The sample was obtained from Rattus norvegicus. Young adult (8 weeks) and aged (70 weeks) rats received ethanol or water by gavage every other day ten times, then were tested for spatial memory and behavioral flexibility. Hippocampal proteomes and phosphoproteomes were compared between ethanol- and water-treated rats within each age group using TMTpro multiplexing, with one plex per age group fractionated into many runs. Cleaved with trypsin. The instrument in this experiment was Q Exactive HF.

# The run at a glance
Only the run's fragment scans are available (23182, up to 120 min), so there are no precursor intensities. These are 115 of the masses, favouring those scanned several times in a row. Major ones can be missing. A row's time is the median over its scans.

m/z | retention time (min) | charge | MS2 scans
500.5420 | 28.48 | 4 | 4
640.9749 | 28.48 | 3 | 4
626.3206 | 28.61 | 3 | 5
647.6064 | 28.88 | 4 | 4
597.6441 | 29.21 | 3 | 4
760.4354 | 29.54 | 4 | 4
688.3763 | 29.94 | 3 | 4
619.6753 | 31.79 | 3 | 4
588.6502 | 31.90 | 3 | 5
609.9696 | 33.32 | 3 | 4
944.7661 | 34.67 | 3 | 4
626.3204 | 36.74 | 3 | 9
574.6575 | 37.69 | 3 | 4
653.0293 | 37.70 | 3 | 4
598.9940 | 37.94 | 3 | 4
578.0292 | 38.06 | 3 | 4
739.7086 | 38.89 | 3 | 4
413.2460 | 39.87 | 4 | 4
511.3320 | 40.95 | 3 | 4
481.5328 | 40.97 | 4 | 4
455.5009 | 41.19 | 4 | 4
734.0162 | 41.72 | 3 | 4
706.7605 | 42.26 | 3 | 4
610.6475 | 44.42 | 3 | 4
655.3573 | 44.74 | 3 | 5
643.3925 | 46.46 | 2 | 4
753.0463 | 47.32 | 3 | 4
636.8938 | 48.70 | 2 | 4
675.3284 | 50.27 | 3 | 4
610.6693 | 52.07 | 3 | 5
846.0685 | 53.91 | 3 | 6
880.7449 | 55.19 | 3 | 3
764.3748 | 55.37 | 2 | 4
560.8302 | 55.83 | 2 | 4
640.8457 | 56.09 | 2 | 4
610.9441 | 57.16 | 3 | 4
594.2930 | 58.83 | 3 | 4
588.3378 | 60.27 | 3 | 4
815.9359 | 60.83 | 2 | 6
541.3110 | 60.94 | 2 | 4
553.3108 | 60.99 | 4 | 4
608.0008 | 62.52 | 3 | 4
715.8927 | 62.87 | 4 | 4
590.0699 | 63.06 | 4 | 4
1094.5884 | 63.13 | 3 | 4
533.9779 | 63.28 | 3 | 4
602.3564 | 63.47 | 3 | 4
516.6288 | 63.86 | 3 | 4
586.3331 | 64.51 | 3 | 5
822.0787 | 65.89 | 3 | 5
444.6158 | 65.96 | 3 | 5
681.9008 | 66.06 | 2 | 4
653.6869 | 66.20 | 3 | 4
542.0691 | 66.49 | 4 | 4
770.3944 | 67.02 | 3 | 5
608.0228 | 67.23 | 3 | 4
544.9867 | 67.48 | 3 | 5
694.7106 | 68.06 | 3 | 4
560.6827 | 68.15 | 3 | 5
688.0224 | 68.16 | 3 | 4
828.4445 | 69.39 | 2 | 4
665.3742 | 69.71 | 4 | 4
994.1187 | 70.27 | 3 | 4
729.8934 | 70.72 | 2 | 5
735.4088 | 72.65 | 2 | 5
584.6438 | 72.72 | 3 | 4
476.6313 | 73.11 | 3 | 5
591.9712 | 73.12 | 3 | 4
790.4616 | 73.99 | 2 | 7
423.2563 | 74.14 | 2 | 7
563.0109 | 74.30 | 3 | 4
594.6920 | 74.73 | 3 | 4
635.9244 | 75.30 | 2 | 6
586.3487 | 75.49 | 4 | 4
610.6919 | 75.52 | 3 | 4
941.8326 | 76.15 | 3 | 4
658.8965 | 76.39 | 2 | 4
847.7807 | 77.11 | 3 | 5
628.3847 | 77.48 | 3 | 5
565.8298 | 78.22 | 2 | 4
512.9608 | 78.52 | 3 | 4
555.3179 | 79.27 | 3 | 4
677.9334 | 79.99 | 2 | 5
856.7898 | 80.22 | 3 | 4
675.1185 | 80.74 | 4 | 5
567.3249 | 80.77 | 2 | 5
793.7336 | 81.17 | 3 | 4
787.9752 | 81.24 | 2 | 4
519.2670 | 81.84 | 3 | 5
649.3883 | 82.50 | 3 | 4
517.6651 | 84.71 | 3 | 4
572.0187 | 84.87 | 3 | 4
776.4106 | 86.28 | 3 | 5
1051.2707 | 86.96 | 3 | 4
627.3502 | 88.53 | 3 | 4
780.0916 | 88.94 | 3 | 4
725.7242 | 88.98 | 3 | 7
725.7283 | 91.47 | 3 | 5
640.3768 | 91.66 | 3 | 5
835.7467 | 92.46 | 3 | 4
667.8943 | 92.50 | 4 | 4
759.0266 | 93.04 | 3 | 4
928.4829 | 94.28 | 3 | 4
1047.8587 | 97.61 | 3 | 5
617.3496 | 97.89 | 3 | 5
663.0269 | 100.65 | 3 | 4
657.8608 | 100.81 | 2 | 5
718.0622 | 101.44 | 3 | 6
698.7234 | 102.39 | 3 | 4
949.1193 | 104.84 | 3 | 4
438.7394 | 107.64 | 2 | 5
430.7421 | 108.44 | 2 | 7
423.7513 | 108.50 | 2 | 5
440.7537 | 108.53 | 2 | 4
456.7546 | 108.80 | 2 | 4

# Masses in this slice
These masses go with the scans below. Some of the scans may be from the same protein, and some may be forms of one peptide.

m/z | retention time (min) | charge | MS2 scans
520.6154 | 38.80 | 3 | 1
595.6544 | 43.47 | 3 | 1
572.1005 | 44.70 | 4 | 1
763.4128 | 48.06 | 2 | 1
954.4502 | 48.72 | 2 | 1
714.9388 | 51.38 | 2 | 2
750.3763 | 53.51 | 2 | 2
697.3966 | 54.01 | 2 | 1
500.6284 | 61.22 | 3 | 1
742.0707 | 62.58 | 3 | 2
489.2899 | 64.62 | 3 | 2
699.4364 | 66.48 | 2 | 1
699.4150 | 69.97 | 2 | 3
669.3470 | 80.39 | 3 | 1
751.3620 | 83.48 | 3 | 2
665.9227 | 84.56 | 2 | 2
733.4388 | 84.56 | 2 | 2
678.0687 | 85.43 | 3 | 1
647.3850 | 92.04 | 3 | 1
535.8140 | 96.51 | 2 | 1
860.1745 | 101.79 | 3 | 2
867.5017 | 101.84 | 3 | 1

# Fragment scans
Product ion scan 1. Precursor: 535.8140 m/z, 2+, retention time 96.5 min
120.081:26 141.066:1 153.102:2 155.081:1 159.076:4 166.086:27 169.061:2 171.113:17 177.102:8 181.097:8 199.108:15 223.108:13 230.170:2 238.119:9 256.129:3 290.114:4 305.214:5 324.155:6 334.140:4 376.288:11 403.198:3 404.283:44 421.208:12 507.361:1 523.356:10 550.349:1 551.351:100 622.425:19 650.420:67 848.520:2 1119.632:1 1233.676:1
Proposed sequence: (tmtpro)-VFVPTGF
Probability: 99%
Explained peaks: b2 551.351, b3 650.420, b1 404.283, y1 166.086, immonium F 120.081, a3 622.425, PT-28 internal 171.113, PT internal 199.108, y2 223.108, y4 421.208, a1 376.288, a2 523.356, PTG-18 internal 238.119, PT-18 internal 181.097, y3 324.155, whole tag 305.214, TG internal 159.076, PTG internal 256.129, y4-18 403.198, b5 848.520, TG-18 internal 141.066

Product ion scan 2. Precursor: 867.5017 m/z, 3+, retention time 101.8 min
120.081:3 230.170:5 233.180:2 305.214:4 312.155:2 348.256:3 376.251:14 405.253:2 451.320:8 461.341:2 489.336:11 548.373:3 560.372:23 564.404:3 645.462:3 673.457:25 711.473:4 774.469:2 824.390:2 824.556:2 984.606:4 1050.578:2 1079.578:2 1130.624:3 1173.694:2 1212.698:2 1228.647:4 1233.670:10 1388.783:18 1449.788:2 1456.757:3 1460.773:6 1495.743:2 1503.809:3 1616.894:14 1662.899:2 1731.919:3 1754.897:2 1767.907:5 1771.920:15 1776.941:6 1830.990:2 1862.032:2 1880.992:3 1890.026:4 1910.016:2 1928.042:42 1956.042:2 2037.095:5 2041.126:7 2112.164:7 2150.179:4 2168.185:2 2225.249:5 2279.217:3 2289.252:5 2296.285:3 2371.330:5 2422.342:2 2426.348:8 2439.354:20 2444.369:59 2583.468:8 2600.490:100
Proposed sequence: no confident match

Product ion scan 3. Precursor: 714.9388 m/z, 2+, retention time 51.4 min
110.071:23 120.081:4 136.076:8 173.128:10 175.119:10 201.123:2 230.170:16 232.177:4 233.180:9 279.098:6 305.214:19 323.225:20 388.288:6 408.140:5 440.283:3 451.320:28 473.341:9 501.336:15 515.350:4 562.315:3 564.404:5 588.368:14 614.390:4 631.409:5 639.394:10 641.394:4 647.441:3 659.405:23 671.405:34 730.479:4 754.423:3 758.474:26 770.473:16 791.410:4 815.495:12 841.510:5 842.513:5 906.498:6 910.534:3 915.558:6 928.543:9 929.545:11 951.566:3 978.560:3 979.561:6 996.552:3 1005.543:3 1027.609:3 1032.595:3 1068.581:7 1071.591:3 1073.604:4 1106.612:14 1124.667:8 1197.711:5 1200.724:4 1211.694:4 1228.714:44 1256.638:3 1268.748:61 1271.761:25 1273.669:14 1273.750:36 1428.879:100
Proposed sequence: (tmtpro)-PVSAVGYK(tmtpro)
Probability: 99%
Explained peaks: prec 1428.879, y3 671.405, y1 451.320, b5 758.474, b4 659.405, whole tag 305.214, y4 770.473, b2 501.336, b3 588.368, b6 815.495, a2 473.341, y6 928.543, immonium Y 136.076, y5 iso1 842.513, y5 841.510, a4 631.409, b4-18 641.394, a5 730.479, b7 978.560, y6-18 910.534, y7 1027.609

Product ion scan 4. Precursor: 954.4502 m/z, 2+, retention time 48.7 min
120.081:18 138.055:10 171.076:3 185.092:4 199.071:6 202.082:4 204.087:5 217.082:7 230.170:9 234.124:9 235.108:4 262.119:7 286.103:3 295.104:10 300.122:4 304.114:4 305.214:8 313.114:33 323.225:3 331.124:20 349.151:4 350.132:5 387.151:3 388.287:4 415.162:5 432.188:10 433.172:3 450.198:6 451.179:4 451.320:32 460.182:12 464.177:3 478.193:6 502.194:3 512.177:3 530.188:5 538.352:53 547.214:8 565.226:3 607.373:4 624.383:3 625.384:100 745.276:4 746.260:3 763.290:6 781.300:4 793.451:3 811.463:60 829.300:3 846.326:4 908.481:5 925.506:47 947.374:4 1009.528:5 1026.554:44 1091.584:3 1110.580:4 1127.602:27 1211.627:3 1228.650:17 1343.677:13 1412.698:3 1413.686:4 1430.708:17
Proposed sequence: ESNFSDTTTNWSSK(tmtpro)
Probability: 99%
Explained peaks: y3 625.384, y4 811.463, y2 538.352, y5 925.506, y6 1026.554, b3-18 313.114, y1 451.320, y7 1127.602, b3 331.124, immonium F 120.081, y8 1228.650, y10 1430.708, y9 1343.677, b4-18 460.182, NF-28 internal 234.124, whole tag 305.214, b5-18 547.214, b2 217.082, NF internal 262.119, b4 478.193, a4 450.198, b2-18 199.071, b7-18 763.290, y6-17 1009.528, y5-17 908.481, FSD internal 350.132, SN internal 202.082, SNF internal 349.151, b7 781.300, y3-18 607.373, y7-17 1110.580, FSDT internal 451.179, y10-17 1413.686, FS internal 235.108, SDT internal 304.114, y4-18 793.451, SDT-18 internal 286.103, b5 565.226, NFSD internal 464.177, y8-17 1211.627, y10-18 1412.698

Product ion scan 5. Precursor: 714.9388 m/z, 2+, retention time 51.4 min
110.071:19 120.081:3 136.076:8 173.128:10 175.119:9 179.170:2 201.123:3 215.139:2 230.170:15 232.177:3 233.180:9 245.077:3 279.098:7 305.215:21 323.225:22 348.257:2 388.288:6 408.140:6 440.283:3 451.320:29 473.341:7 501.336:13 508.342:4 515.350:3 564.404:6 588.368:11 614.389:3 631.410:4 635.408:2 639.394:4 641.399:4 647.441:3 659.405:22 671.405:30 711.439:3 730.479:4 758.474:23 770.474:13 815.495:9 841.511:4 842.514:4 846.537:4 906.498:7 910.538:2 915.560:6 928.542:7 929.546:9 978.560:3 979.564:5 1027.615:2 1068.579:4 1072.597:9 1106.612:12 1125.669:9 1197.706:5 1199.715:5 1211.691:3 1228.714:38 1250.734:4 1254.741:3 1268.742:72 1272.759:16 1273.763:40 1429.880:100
The same precursor as scan 3 and at about the same time. Shared peaks include scan 3's b6, b7, y1, y3, y4, y5, y6 and y7.
Proposed sequence: (tmtpro)-PVSAVGYK(tmtpro)
Probability: 99%
Explained peaks: y3 671.405, y1 451.320, b5 758.474, b4 659.405, whole tag 305.215, y4 770.474, b2 501.336, b3 588.368, b6 815.495, immonium Y 136.076, a2 473.341, y6 928.542, a4 631.410, y5 841.511, a5 730.479, b4-18 641.399, y2 614.389, b7 978.560, y6-18 910.538, y7 1027.615

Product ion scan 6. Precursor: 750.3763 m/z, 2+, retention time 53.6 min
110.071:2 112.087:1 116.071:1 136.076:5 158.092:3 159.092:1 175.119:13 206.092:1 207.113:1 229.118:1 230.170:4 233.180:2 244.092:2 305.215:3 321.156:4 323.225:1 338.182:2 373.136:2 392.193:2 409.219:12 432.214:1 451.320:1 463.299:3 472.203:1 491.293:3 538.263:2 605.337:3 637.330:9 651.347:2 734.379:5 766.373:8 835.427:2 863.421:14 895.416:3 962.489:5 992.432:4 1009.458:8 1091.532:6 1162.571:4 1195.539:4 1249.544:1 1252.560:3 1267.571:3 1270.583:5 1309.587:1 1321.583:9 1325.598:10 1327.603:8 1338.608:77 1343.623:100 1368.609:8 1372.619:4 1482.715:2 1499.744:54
Proposed sequence: (tmtpro)-WNEEVEAYR
Probability: 99%
Explained peaks: prec 1499.744, b4 863.421, y1 175.119, y3 409.219, y5 637.330, y8 1009.458, y6 766.373, b6 1091.532, immonium Y 136.076, b5 962.489, b3 734.379, y8-17 992.432, b7 1162.571, y2-17 321.156, b1 491.293, y7 895.416, whole tag 305.215, y1-17 158.092, b2 605.337, a1 463.299, y2 338.182, NEE internal 373.136, a4 835.427, y4 538.263, y3-17 392.193, immonium R-17 112.087, NEEV internal 472.203, immonium W 159.092

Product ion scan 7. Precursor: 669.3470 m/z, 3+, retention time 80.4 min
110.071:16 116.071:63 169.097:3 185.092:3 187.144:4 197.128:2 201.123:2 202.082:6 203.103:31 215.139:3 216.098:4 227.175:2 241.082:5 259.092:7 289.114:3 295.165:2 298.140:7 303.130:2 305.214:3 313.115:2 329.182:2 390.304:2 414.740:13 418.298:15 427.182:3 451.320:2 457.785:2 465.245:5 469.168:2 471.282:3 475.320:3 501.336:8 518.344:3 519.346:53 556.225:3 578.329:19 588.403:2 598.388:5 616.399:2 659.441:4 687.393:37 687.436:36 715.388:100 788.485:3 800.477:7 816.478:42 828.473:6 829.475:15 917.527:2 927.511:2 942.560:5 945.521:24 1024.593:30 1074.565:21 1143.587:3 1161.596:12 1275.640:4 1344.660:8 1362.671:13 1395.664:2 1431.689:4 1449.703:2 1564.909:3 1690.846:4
Proposed sequence: (tmtpro)-LTPAEEESNSSQLLSP
Probability: 99%
Explained peaks: y1 116.071, b2 519.346, b5 816.478, b4 687.436, y2 203.103, b6 945.521, b7 1074.565, b1 418.298, b10 1362.671, b8 1161.596, b2-18 501.336, b10-18 1344.660, EE internal 259.092, PAE internal 298.140, SN internal 202.082, b3-18 598.388, EE-18 internal 241.082, a4 659.441, b9 1275.640, SQ internal 216.098, b11-18 1431.689, b13 1690.846, PA internal 169.097, b8-18 1143.587, PAEE internal 427.182, y2-18 185.092, whole tag 305.214, a5 788.485, PAEEE internal 556.225, SNS internal 289.114, b3 616.399, b11 1449.703, LS internal 201.123, a1 390.304, a3 588.403, SQL internal 329.182, b6-18 927.511, a6 917.527, LL internal 227.175, SSQ internal 303.130

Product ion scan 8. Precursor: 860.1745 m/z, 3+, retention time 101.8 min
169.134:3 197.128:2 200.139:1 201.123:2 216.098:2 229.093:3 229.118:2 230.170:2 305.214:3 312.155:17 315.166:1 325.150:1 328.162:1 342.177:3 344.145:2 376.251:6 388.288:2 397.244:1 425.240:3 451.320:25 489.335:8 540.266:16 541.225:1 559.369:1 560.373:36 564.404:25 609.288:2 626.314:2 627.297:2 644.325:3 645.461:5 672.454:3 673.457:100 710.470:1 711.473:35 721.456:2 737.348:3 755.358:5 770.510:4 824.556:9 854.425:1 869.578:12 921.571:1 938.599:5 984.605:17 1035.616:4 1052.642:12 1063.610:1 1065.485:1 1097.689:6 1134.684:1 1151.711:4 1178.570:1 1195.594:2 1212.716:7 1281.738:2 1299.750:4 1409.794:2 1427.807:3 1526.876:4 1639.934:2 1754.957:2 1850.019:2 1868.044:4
Proposed sequence: (tmtpro)-AIAIPVDLDSQVNNLFLK(tmtpro)
Probability: 99%
Explained peaks: b4 673.457, b3 560.373, y3 711.473, y1 451.320, y2 564.404, PVD internal 312.155, b7 984.605, PVDLD internal 540.266, y6 1052.642, b6 869.578, y4 824.556, b2 489.335, b9 1212.716, b1 376.251, b8 1097.689, y5 938.599, a4 645.461, b10 1299.750, y7 1151.711, b12 1526.876, b15 1868.044, b5 770.510, y6-17 1035.616, QVN internal 342.177, IPVD internal 425.240, whole tag 305.214, NN internal 229.093, b11 1427.807, PV-28 internal 169.134, b10-18 1281.738, PVDLDS internal 627.297, SQ internal 216.098, DL internal 229.118, DLD internal 344.145, PV internal 197.128, DL-28 internal 201.123, b11-18 1409.794, b14 1754.957, b15-18 1850.019, y7-17 1134.684, VNN internal 328.162, y5-17 921.571, SQV internal 315.166

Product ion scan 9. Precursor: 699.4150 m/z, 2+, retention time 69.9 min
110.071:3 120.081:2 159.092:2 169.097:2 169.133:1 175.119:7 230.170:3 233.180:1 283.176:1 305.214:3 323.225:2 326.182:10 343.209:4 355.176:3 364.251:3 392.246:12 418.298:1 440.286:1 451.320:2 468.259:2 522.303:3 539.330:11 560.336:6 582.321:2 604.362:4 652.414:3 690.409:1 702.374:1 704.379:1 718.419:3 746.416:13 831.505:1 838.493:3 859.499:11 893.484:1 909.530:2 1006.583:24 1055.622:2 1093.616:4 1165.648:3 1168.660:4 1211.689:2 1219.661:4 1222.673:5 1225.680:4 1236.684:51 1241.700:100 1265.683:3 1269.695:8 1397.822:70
Proposed sequence: (tmtpro)-SPAWIPVPAR
Probability: 99%
Explained peaks: prec 1397.822, y9 1006.583, b4 746.416, b1 392.246, b5 859.499, y5 539.330, y3-17 326.182, y1 175.119, b3 560.336, y3 343.209, a4 718.419, PAW internal 355.176, y6 652.414, whole tag 305.214, y7 838.493, y5-17 522.303, a1 364.251, immonium W 159.092, b7 1055.622, PAWI internal 468.259, y8 909.530, prec-18^2 690.409, a5 831.505

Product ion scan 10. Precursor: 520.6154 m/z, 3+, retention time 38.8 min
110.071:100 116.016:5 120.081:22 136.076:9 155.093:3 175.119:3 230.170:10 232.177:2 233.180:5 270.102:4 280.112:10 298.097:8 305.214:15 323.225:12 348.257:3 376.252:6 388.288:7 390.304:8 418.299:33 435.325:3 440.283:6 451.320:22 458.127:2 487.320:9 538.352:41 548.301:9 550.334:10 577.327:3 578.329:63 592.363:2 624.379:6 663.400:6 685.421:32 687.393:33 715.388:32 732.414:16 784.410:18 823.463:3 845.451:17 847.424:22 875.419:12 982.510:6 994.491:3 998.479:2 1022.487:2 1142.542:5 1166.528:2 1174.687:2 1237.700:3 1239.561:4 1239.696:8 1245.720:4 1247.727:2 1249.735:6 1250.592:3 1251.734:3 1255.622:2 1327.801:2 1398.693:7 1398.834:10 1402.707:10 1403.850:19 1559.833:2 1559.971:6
Proposed sequence: (tmtpro)-IC(cam)HC(cam)FSK(tmtpro)
Probability: 99%
Explained peaks: immonium H 110.071, b2 578.329, y2 538.352, a3 687.393, b1 418.299, y3 685.421, b3 715.388, y1 451.320, immonium F 120.081, a4 847.424, y4 845.451, whole tag 305.214, b4 875.419, a2 550.334, a1 390.304, C(cam)H internal 298.097, y5 982.510, y6 1142.542, C(cam)H-28 internal 270.102, a5 994.491, b5 1022.487, prec 1559.833, C(cam)HC(cam) internal 458.127

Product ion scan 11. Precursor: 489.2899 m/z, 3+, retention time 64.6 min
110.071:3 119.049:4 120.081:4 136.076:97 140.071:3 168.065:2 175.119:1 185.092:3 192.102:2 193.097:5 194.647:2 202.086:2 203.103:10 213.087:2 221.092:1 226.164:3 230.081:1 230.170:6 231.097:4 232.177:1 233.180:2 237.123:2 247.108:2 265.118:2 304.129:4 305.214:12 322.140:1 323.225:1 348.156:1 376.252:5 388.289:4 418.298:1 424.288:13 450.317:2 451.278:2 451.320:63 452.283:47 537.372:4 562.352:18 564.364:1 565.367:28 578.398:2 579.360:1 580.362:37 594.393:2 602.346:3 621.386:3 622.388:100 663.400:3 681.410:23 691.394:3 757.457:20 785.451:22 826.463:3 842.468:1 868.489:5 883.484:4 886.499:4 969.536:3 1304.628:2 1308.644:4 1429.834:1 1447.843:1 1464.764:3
Proposed sequence: (tmtpro)-FLGYTEK(tmtpro)
Probability: 99%
Explained peaks: b3 622.388, immonium Y 136.076, y1 451.320, b1 452.283, y2 580.362, b2 565.367, y3 681.410, b4 785.451, a4 757.457, y2-18 562.352, a1 424.288, whole tag 305.214, TE-28 internal 203.103, b5-18 868.489, GY-28 internal 193.097, TE internal 231.097, a2 537.372, immonium F 120.081, y5-18 883.484, b5 886.499, GYT-18 internal 304.129, y3-18 663.400, y4-18 826.463, y1^2 226.164, YT-18 internal 247.108, TE-18 internal 213.087, a3 594.393, YT-28 internal 237.123, YT internal 265.118, GYT internal 322.140, GY internal 221.092

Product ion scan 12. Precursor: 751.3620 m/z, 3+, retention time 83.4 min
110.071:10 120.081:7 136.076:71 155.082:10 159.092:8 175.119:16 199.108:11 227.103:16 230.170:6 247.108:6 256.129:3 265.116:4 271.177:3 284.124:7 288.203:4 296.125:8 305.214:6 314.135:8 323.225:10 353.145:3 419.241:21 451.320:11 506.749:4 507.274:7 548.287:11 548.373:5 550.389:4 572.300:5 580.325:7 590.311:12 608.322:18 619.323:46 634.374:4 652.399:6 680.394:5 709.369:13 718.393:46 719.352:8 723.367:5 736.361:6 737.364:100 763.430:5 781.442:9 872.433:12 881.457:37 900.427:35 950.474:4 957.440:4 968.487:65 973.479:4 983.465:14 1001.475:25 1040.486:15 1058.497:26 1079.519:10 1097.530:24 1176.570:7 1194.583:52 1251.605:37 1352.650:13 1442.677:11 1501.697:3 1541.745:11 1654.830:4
Proposed sequence: (tmtpro)-DSTEYTGPESYVAEMIR
Probability: 99%
Explained peaks: b4 737.364, immonium Y 136.076, y8 968.487, y10 1194.583, y5 619.323, y6 718.393, y7 881.457, y11 1251.605, b5 900.427, b7 1058.497, b6 1001.475, y9 1097.530, y3 419.241, b3 608.322, y1 175.119, PE internal 227.103, b7-18 1040.486, b6-18 983.465, a4 709.369, y12 1352.650, a5 872.433, b3-18 590.311, y4 548.287, PE-28 internal 199.108, y9-18 1079.519, GP internal 155.082, PES-18 internal 296.125, PES internal 314.135, b4-18 719.352, GPE internal 284.124, y10-18 1176.570, b2 507.274, a3 580.325, whole tag 305.214, y2 288.203, y8-18 950.474, a6 973.479, TGP internal 256.129, y2-17 271.177

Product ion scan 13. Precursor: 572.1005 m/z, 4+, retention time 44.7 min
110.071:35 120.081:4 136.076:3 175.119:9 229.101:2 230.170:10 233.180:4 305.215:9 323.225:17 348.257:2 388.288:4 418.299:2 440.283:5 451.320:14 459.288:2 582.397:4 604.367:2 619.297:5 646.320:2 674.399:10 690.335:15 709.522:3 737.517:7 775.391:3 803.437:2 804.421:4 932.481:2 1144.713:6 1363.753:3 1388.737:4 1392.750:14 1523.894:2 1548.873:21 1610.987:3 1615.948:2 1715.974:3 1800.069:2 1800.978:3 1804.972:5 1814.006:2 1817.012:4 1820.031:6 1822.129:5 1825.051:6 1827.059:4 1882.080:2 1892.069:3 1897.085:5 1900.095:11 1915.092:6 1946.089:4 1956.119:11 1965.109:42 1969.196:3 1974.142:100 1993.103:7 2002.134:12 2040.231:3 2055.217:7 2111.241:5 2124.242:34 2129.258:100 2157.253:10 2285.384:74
Proposed sequence: (tmtpro)-K(tmtpro)PSK(tmtpro)EEPLFAAR
Probability: 90%
Explained peaks: prec 2285.384, y11 1548.873, y6 674.399, y1 175.119, whole tag 305.215, b1 737.517, b8 1822.129, immonium F 120.081, b9 1969.196, a1 709.522, b10 2040.231, y7 803.437, y8 932.481

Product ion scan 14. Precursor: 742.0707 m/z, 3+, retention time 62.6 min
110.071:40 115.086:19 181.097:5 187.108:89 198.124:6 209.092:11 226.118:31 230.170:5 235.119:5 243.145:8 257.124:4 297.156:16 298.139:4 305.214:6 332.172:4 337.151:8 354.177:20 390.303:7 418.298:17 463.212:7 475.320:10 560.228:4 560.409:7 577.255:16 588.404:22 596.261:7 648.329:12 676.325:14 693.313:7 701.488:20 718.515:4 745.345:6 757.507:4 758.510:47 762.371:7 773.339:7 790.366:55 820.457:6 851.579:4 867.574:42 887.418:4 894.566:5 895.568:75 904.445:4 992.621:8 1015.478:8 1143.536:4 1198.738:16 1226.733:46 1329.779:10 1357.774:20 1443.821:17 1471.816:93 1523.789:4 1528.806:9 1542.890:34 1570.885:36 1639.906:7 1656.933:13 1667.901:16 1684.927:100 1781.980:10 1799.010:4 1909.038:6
Proposed sequence: (tmtpro)-IGLLGHPPHMNVNPQQPA
Probability: 99%
Explained peaks: b13 1684.927, b11 1471.816, y2 187.108, b6 895.568, b5 758.510, b9 1226.733, a6 867.574, immonium H 110.071, b12 1570.885, a12 1542.890, PQ internal 226.118, b3 588.404, b4 701.488, b10 1357.774, PQQ internal 354.177, a11 1443.821, b1 418.298, b13-17 1667.901, PPHMN internal 577.255, y3-18 297.156, a9 1198.738, PPHMNV internal 676.325, a13 1656.933, b2 475.320, b14 1781.980, a10 1329.779, b7 992.621, PHMNVN internal 693.313, a1 390.303, PPHM internal 463.212, a3 560.409, whole tag 305.214, PQ-28 internal 198.124, HP internal 235.119, y3-17 298.139, HPP internal 332.172, QQ internal 257.124

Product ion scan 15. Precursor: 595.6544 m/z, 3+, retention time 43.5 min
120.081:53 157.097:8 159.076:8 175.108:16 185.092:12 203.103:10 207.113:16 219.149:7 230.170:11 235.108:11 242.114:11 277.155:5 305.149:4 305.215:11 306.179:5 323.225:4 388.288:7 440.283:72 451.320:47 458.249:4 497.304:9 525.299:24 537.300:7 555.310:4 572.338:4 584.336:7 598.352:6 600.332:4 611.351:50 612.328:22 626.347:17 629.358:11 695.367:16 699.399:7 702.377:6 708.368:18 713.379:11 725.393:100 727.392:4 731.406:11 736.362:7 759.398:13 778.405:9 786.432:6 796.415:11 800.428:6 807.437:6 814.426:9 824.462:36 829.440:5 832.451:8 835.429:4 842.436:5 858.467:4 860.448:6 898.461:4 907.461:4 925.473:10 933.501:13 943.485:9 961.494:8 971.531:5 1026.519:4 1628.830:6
Proposed sequence: (tmtpro)-TTGYSFVNC(cam)K(tmtpro)
Probability: 99%
Explained peaks: y3 725.393, immonium F 120.081, y2 611.351, y1 451.320, y4 824.462, y3-17 708.368, SF-28 internal 207.113, a6 933.501, b5-18 796.415, SF internal 235.108, whole tag 305.215, b5 814.426, b6-18 943.485, TG internal 159.076, b6 961.494, a4 699.399, y4-17 807.437, a5 786.432, y2^2 306.179, y5 971.531, b4 727.392

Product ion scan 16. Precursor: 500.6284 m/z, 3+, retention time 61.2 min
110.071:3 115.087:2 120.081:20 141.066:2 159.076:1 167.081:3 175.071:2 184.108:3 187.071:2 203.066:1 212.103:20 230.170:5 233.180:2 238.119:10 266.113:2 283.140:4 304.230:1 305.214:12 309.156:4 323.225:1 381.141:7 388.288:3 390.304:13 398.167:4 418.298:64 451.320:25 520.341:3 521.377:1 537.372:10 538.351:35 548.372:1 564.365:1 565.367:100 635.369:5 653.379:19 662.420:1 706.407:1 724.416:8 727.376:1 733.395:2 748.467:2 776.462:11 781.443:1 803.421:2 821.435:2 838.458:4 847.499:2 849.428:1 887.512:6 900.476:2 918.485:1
Proposed sequence: (tmtpro)-LFPNADSK(tmtpro)
Probability: 99%
Explained peaks: b2 565.367, b1 418.298, y2 538.351, y1 451.320, PN internal 212.103, immonium F 120.081, y3 653.379, a1 390.304, whole tag 305.214, b4 776.462, a2 537.372, y4 724.416, y3-18 635.369, PNAD internal 398.167, PNA internal 283.140, y5 838.458, PN-28 internal 184.108, y2-18 520.341, a4 748.467, y5-17 821.435, b5 847.499, AD internal 187.071, DS-28 internal 175.071, AD-28 internal 159.076, y4-18 706.407, y6-17 918.485, b3 662.420, DS internal 203.066

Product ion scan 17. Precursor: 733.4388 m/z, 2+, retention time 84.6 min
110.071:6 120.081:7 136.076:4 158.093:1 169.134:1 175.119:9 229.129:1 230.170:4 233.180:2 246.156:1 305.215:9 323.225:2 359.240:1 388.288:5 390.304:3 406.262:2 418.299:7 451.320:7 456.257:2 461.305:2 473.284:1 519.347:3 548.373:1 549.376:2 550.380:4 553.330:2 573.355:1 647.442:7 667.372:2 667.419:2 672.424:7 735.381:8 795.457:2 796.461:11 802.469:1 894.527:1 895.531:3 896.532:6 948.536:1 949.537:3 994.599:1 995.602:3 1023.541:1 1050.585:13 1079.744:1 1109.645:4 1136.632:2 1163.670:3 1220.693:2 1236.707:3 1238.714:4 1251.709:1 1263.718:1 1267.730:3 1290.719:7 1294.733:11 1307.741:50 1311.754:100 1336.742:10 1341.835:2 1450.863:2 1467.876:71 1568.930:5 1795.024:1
Proposed sequence: (tmtpro)-LTFEVVNLAR
Probability: 90%
Explained peaks: whole tag 305.215, y1 175.119, b1 418.299, immonium F 120.081, b2 519.347, a1 390.304, b4 795.457, y4-17 456.257, y1-17 158.093, y4 473.284, y3 359.240, b5 894.527, y2-17 229.129, y2 246.156

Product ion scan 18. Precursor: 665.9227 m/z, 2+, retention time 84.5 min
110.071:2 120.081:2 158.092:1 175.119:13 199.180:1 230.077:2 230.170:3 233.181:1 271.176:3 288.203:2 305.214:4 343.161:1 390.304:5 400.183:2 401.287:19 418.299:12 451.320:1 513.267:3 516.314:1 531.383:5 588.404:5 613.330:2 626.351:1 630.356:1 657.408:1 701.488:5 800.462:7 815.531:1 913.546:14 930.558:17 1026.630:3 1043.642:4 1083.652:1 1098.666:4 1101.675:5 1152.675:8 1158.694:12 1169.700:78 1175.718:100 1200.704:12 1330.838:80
Proposed sequence: (tmtpro)-IIGINDIIR
Probability: 99%
Explained peaks: prec 1330.838, y3 401.287, b6 930.558, y8 913.546, y1 175.119, b1 418.299, y7 800.462, b3 588.404, b2 531.383, a1 390.304, b4 701.488, whole tag 305.214, b7 1043.642, y2-17 271.176, y2 288.203, GIND internal 400.183, y5-17 613.330, b5 815.531, IND internal 343.161, y1-17 158.092, y4 516.314, y5 630.356, prec-17^2 657.408

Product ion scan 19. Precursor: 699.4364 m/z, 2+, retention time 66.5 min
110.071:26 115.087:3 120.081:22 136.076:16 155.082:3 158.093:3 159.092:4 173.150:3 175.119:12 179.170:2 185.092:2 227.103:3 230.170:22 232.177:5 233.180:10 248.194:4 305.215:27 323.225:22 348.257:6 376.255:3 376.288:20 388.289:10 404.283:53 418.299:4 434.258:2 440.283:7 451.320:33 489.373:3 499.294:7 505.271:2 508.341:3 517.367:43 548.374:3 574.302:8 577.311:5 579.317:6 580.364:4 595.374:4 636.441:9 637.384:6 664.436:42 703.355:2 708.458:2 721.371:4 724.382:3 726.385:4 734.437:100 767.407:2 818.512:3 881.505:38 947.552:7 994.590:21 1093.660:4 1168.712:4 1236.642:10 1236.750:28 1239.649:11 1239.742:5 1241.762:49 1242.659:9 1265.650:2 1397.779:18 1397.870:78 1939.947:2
Proposed sequence: (tmtpro)-VIFPGEK(tmtpro)
Probability: 99%
Explained peaks: y4 734.437, prec 1397.870, b1 404.283, b2 517.367, b3 664.436, y5 881.505, y1 451.320, whole tag 305.215, immonium F 120.081, y6 994.590, a1 376.288, a3 636.441, b6 947.552, y3 637.384, y2 580.364, a2 489.373, PG internal 155.082, b5 818.512

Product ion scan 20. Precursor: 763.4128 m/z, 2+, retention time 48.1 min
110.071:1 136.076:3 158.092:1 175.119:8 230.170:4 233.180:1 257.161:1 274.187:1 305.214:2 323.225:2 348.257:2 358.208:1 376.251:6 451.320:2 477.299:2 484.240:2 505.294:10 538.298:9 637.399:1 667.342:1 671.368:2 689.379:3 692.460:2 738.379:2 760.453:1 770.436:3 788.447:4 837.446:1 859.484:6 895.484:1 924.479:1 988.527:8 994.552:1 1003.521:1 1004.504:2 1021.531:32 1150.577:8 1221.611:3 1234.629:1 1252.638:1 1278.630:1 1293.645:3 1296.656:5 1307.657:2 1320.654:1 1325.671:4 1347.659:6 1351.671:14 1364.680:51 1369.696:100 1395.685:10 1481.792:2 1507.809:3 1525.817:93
Proposed sequence: (tmtpro)-AEPSVAEYTVR
Probability: 99%
Explained peaks: prec 1525.817, y9 1021.531, b2 505.294, y4 538.298, y1 175.119, y10 1150.577, b7 988.527, b1 376.251, b6 859.484, b5 788.447, b4 689.379, b5-18 770.436, immonium Y 136.076, whole tag 305.214, y6 738.379, a2 477.299, a1 348.257, b4-18 671.368, y9-17 1004.504, PSVAE internal 484.240, y7 837.446, b9 1252.638, y2-17 257.161, y2 274.187, b9-18 1234.629, y8 924.479, y9-18 1003.521, y1-17 158.092, y5 667.342, y3-17 358.208, a5 760.453

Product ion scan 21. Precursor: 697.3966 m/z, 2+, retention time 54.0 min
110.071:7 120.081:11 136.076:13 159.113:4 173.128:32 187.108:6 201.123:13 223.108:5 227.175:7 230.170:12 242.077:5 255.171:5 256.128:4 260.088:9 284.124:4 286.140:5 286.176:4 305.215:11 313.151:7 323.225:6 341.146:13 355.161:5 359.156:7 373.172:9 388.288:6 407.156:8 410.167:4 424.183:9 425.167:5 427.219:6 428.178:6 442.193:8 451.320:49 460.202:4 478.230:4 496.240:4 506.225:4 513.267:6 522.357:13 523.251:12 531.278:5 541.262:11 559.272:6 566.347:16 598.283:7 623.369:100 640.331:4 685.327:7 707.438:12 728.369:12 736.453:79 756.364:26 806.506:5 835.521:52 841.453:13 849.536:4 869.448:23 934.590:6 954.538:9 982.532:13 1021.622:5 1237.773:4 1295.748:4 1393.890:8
Proposed sequence: SIGDSVVIGDK(tmtpro)
Probability: 99%
Explained peaks: y3 623.369, y4 736.453, y5 835.521, y1 451.320, a2 173.128, y2 566.347, b2 201.123, whole tag 305.215, b6-18 541.262, b4 373.172, GDS internal 260.088, b5-18 442.193, GDSV internal 359.156, y6 934.590, SV internal 187.108, b6 559.272, a6 531.278, b4-18 355.161, IGD internal 286.140, GDS-18 internal 242.077, y7 1021.622, SVV internal 286.176, SV-28 internal 159.113, b7-18 640.331, b5 460.202

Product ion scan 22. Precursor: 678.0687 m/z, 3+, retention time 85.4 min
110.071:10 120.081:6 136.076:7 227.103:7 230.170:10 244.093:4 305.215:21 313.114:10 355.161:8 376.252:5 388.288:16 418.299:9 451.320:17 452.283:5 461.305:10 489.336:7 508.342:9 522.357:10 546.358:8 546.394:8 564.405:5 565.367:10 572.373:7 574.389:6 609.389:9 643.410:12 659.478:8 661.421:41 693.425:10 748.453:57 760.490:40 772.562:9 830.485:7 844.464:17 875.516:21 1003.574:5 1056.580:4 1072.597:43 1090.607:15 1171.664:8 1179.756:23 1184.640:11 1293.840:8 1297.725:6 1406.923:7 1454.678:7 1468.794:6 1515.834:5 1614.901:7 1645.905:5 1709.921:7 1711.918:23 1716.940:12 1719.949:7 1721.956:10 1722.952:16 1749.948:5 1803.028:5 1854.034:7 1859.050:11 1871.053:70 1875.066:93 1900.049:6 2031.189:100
Proposed sequence: unknown

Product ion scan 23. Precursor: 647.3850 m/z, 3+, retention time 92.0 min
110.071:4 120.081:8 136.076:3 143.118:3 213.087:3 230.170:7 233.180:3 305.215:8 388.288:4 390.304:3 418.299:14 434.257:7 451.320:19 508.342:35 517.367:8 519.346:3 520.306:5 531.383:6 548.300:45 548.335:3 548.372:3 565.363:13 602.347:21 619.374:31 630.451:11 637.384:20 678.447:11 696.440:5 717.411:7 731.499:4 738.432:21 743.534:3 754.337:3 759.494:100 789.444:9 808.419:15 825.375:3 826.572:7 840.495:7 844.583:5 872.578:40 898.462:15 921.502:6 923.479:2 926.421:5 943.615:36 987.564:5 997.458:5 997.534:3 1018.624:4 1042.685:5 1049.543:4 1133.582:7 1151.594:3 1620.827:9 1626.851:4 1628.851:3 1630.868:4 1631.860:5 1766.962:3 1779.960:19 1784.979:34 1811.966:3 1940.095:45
Proposed sequence: (tmtpro)-LVELLAVC(cam)TEGK(tmtpro)
Probability: 98%
Explained peaks: b4 759.494, b5 872.578, b6 943.615, y2 508.342, y3-18 619.374, y4 738.432, y3 637.384, y1 451.320, y5 898.462, b1 418.299, whole tag 305.215, b2 517.367, a5 844.583, b7 1042.685, a4 731.499, a1 390.304, y6 997.534

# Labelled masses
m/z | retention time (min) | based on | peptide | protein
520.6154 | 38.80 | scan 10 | (tmtpro)-IC(cam)HC(cam)FSK(tmtpro) | Dnajc3
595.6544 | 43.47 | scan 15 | (tmtpro)-TTGYSFVNC(cam)K(tmtpro) | Tsfm
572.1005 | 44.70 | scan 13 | (tmtpro)-K(tmtpro)PSK(tmtpro)EEPLFAAR | Itpr1
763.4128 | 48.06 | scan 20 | (tmtpro)-AEPSVAEYTVR | Dnajc3
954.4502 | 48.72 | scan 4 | ESNFSDTTTNWSSK(tmtpro) | Lmbrd2
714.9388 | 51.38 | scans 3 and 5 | (tmtpro)-PVSAVGYK(tmtpro) | Kif3b
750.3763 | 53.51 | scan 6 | (tmtpro)-WNEEVEAYR | Apoa1
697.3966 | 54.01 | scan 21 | SIGDSVVIGDK(tmtpro) | Itpr1
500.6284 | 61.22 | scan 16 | (tmtpro)-LFPNADSK(tmtpro) | Mapk1
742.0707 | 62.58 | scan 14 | (tmtpro)-IGLLGHPPHMNVNPQQPA | Itpr1
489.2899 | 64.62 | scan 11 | (tmtpro)-FLGYTEK(tmtpro) | Ephx1
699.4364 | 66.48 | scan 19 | (tmtpro)-VIFPGEK(tmtpro) | Ctu2
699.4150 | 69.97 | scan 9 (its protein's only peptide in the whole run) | (tmtpro)-SPAWIPVPAR | Shank3 (rests on one peptide)
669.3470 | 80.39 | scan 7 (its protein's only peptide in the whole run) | (tmtpro)-LTPAEEESNSSQLLSP | Mtx3 (rests on one peptide)
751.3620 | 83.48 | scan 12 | (tmtpro)-DSTEYTGPESYVAEMIR | Itpr1
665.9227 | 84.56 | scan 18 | (tmtpro)-IIGINDIIR | Mapk1
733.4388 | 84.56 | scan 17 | (tmtpro)-LTFEVVNLAR | Itpr1
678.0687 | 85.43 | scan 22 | unlabelled | -
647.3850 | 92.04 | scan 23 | (tmtpro)-LVELLAVC(cam)TEGK(tmtpro) | Itpr1
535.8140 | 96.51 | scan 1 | (tmtpro)-VFVPTGF | Ephx1
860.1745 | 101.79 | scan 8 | (tmtpro)-AIAIPVDLDSQVNNLFLK(tmtpro) | Itpr1
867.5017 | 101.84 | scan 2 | unlabelled | -

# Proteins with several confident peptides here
- Scans 1 and 11: 2 peptides of Epoxide hydrolase 1 (Ephx1, P07687). These scans cover residues 271-277 and 392-398 of its 455 residues.
- Scans 8, 12, 13, 14, 17, 21 and 23: 7 peptides of Inositol 1,4,5-trisphosphate-gated calcium channel ITPR1 (Itpr1, P29994). These scans cover residues 171-181, 862-871, 1378-1389, 1548-1565, 2555-2566, 2652-2668 and 2733-2750 of its 2750 residues.
- Scans 10 and 20: 2 peptides of DnaJ homolog subfamily C member 3 (Dnajc3, Q9R0T3). These scans cover residues 297-307 and 312-318 of its 504 residues.
- Scans 16 and 18: 2 peptides of Mitogen-activated protein kinase 1 (Mapk1, P63086). These scans cover residues 81-89 and 276-283 of its 358 residues.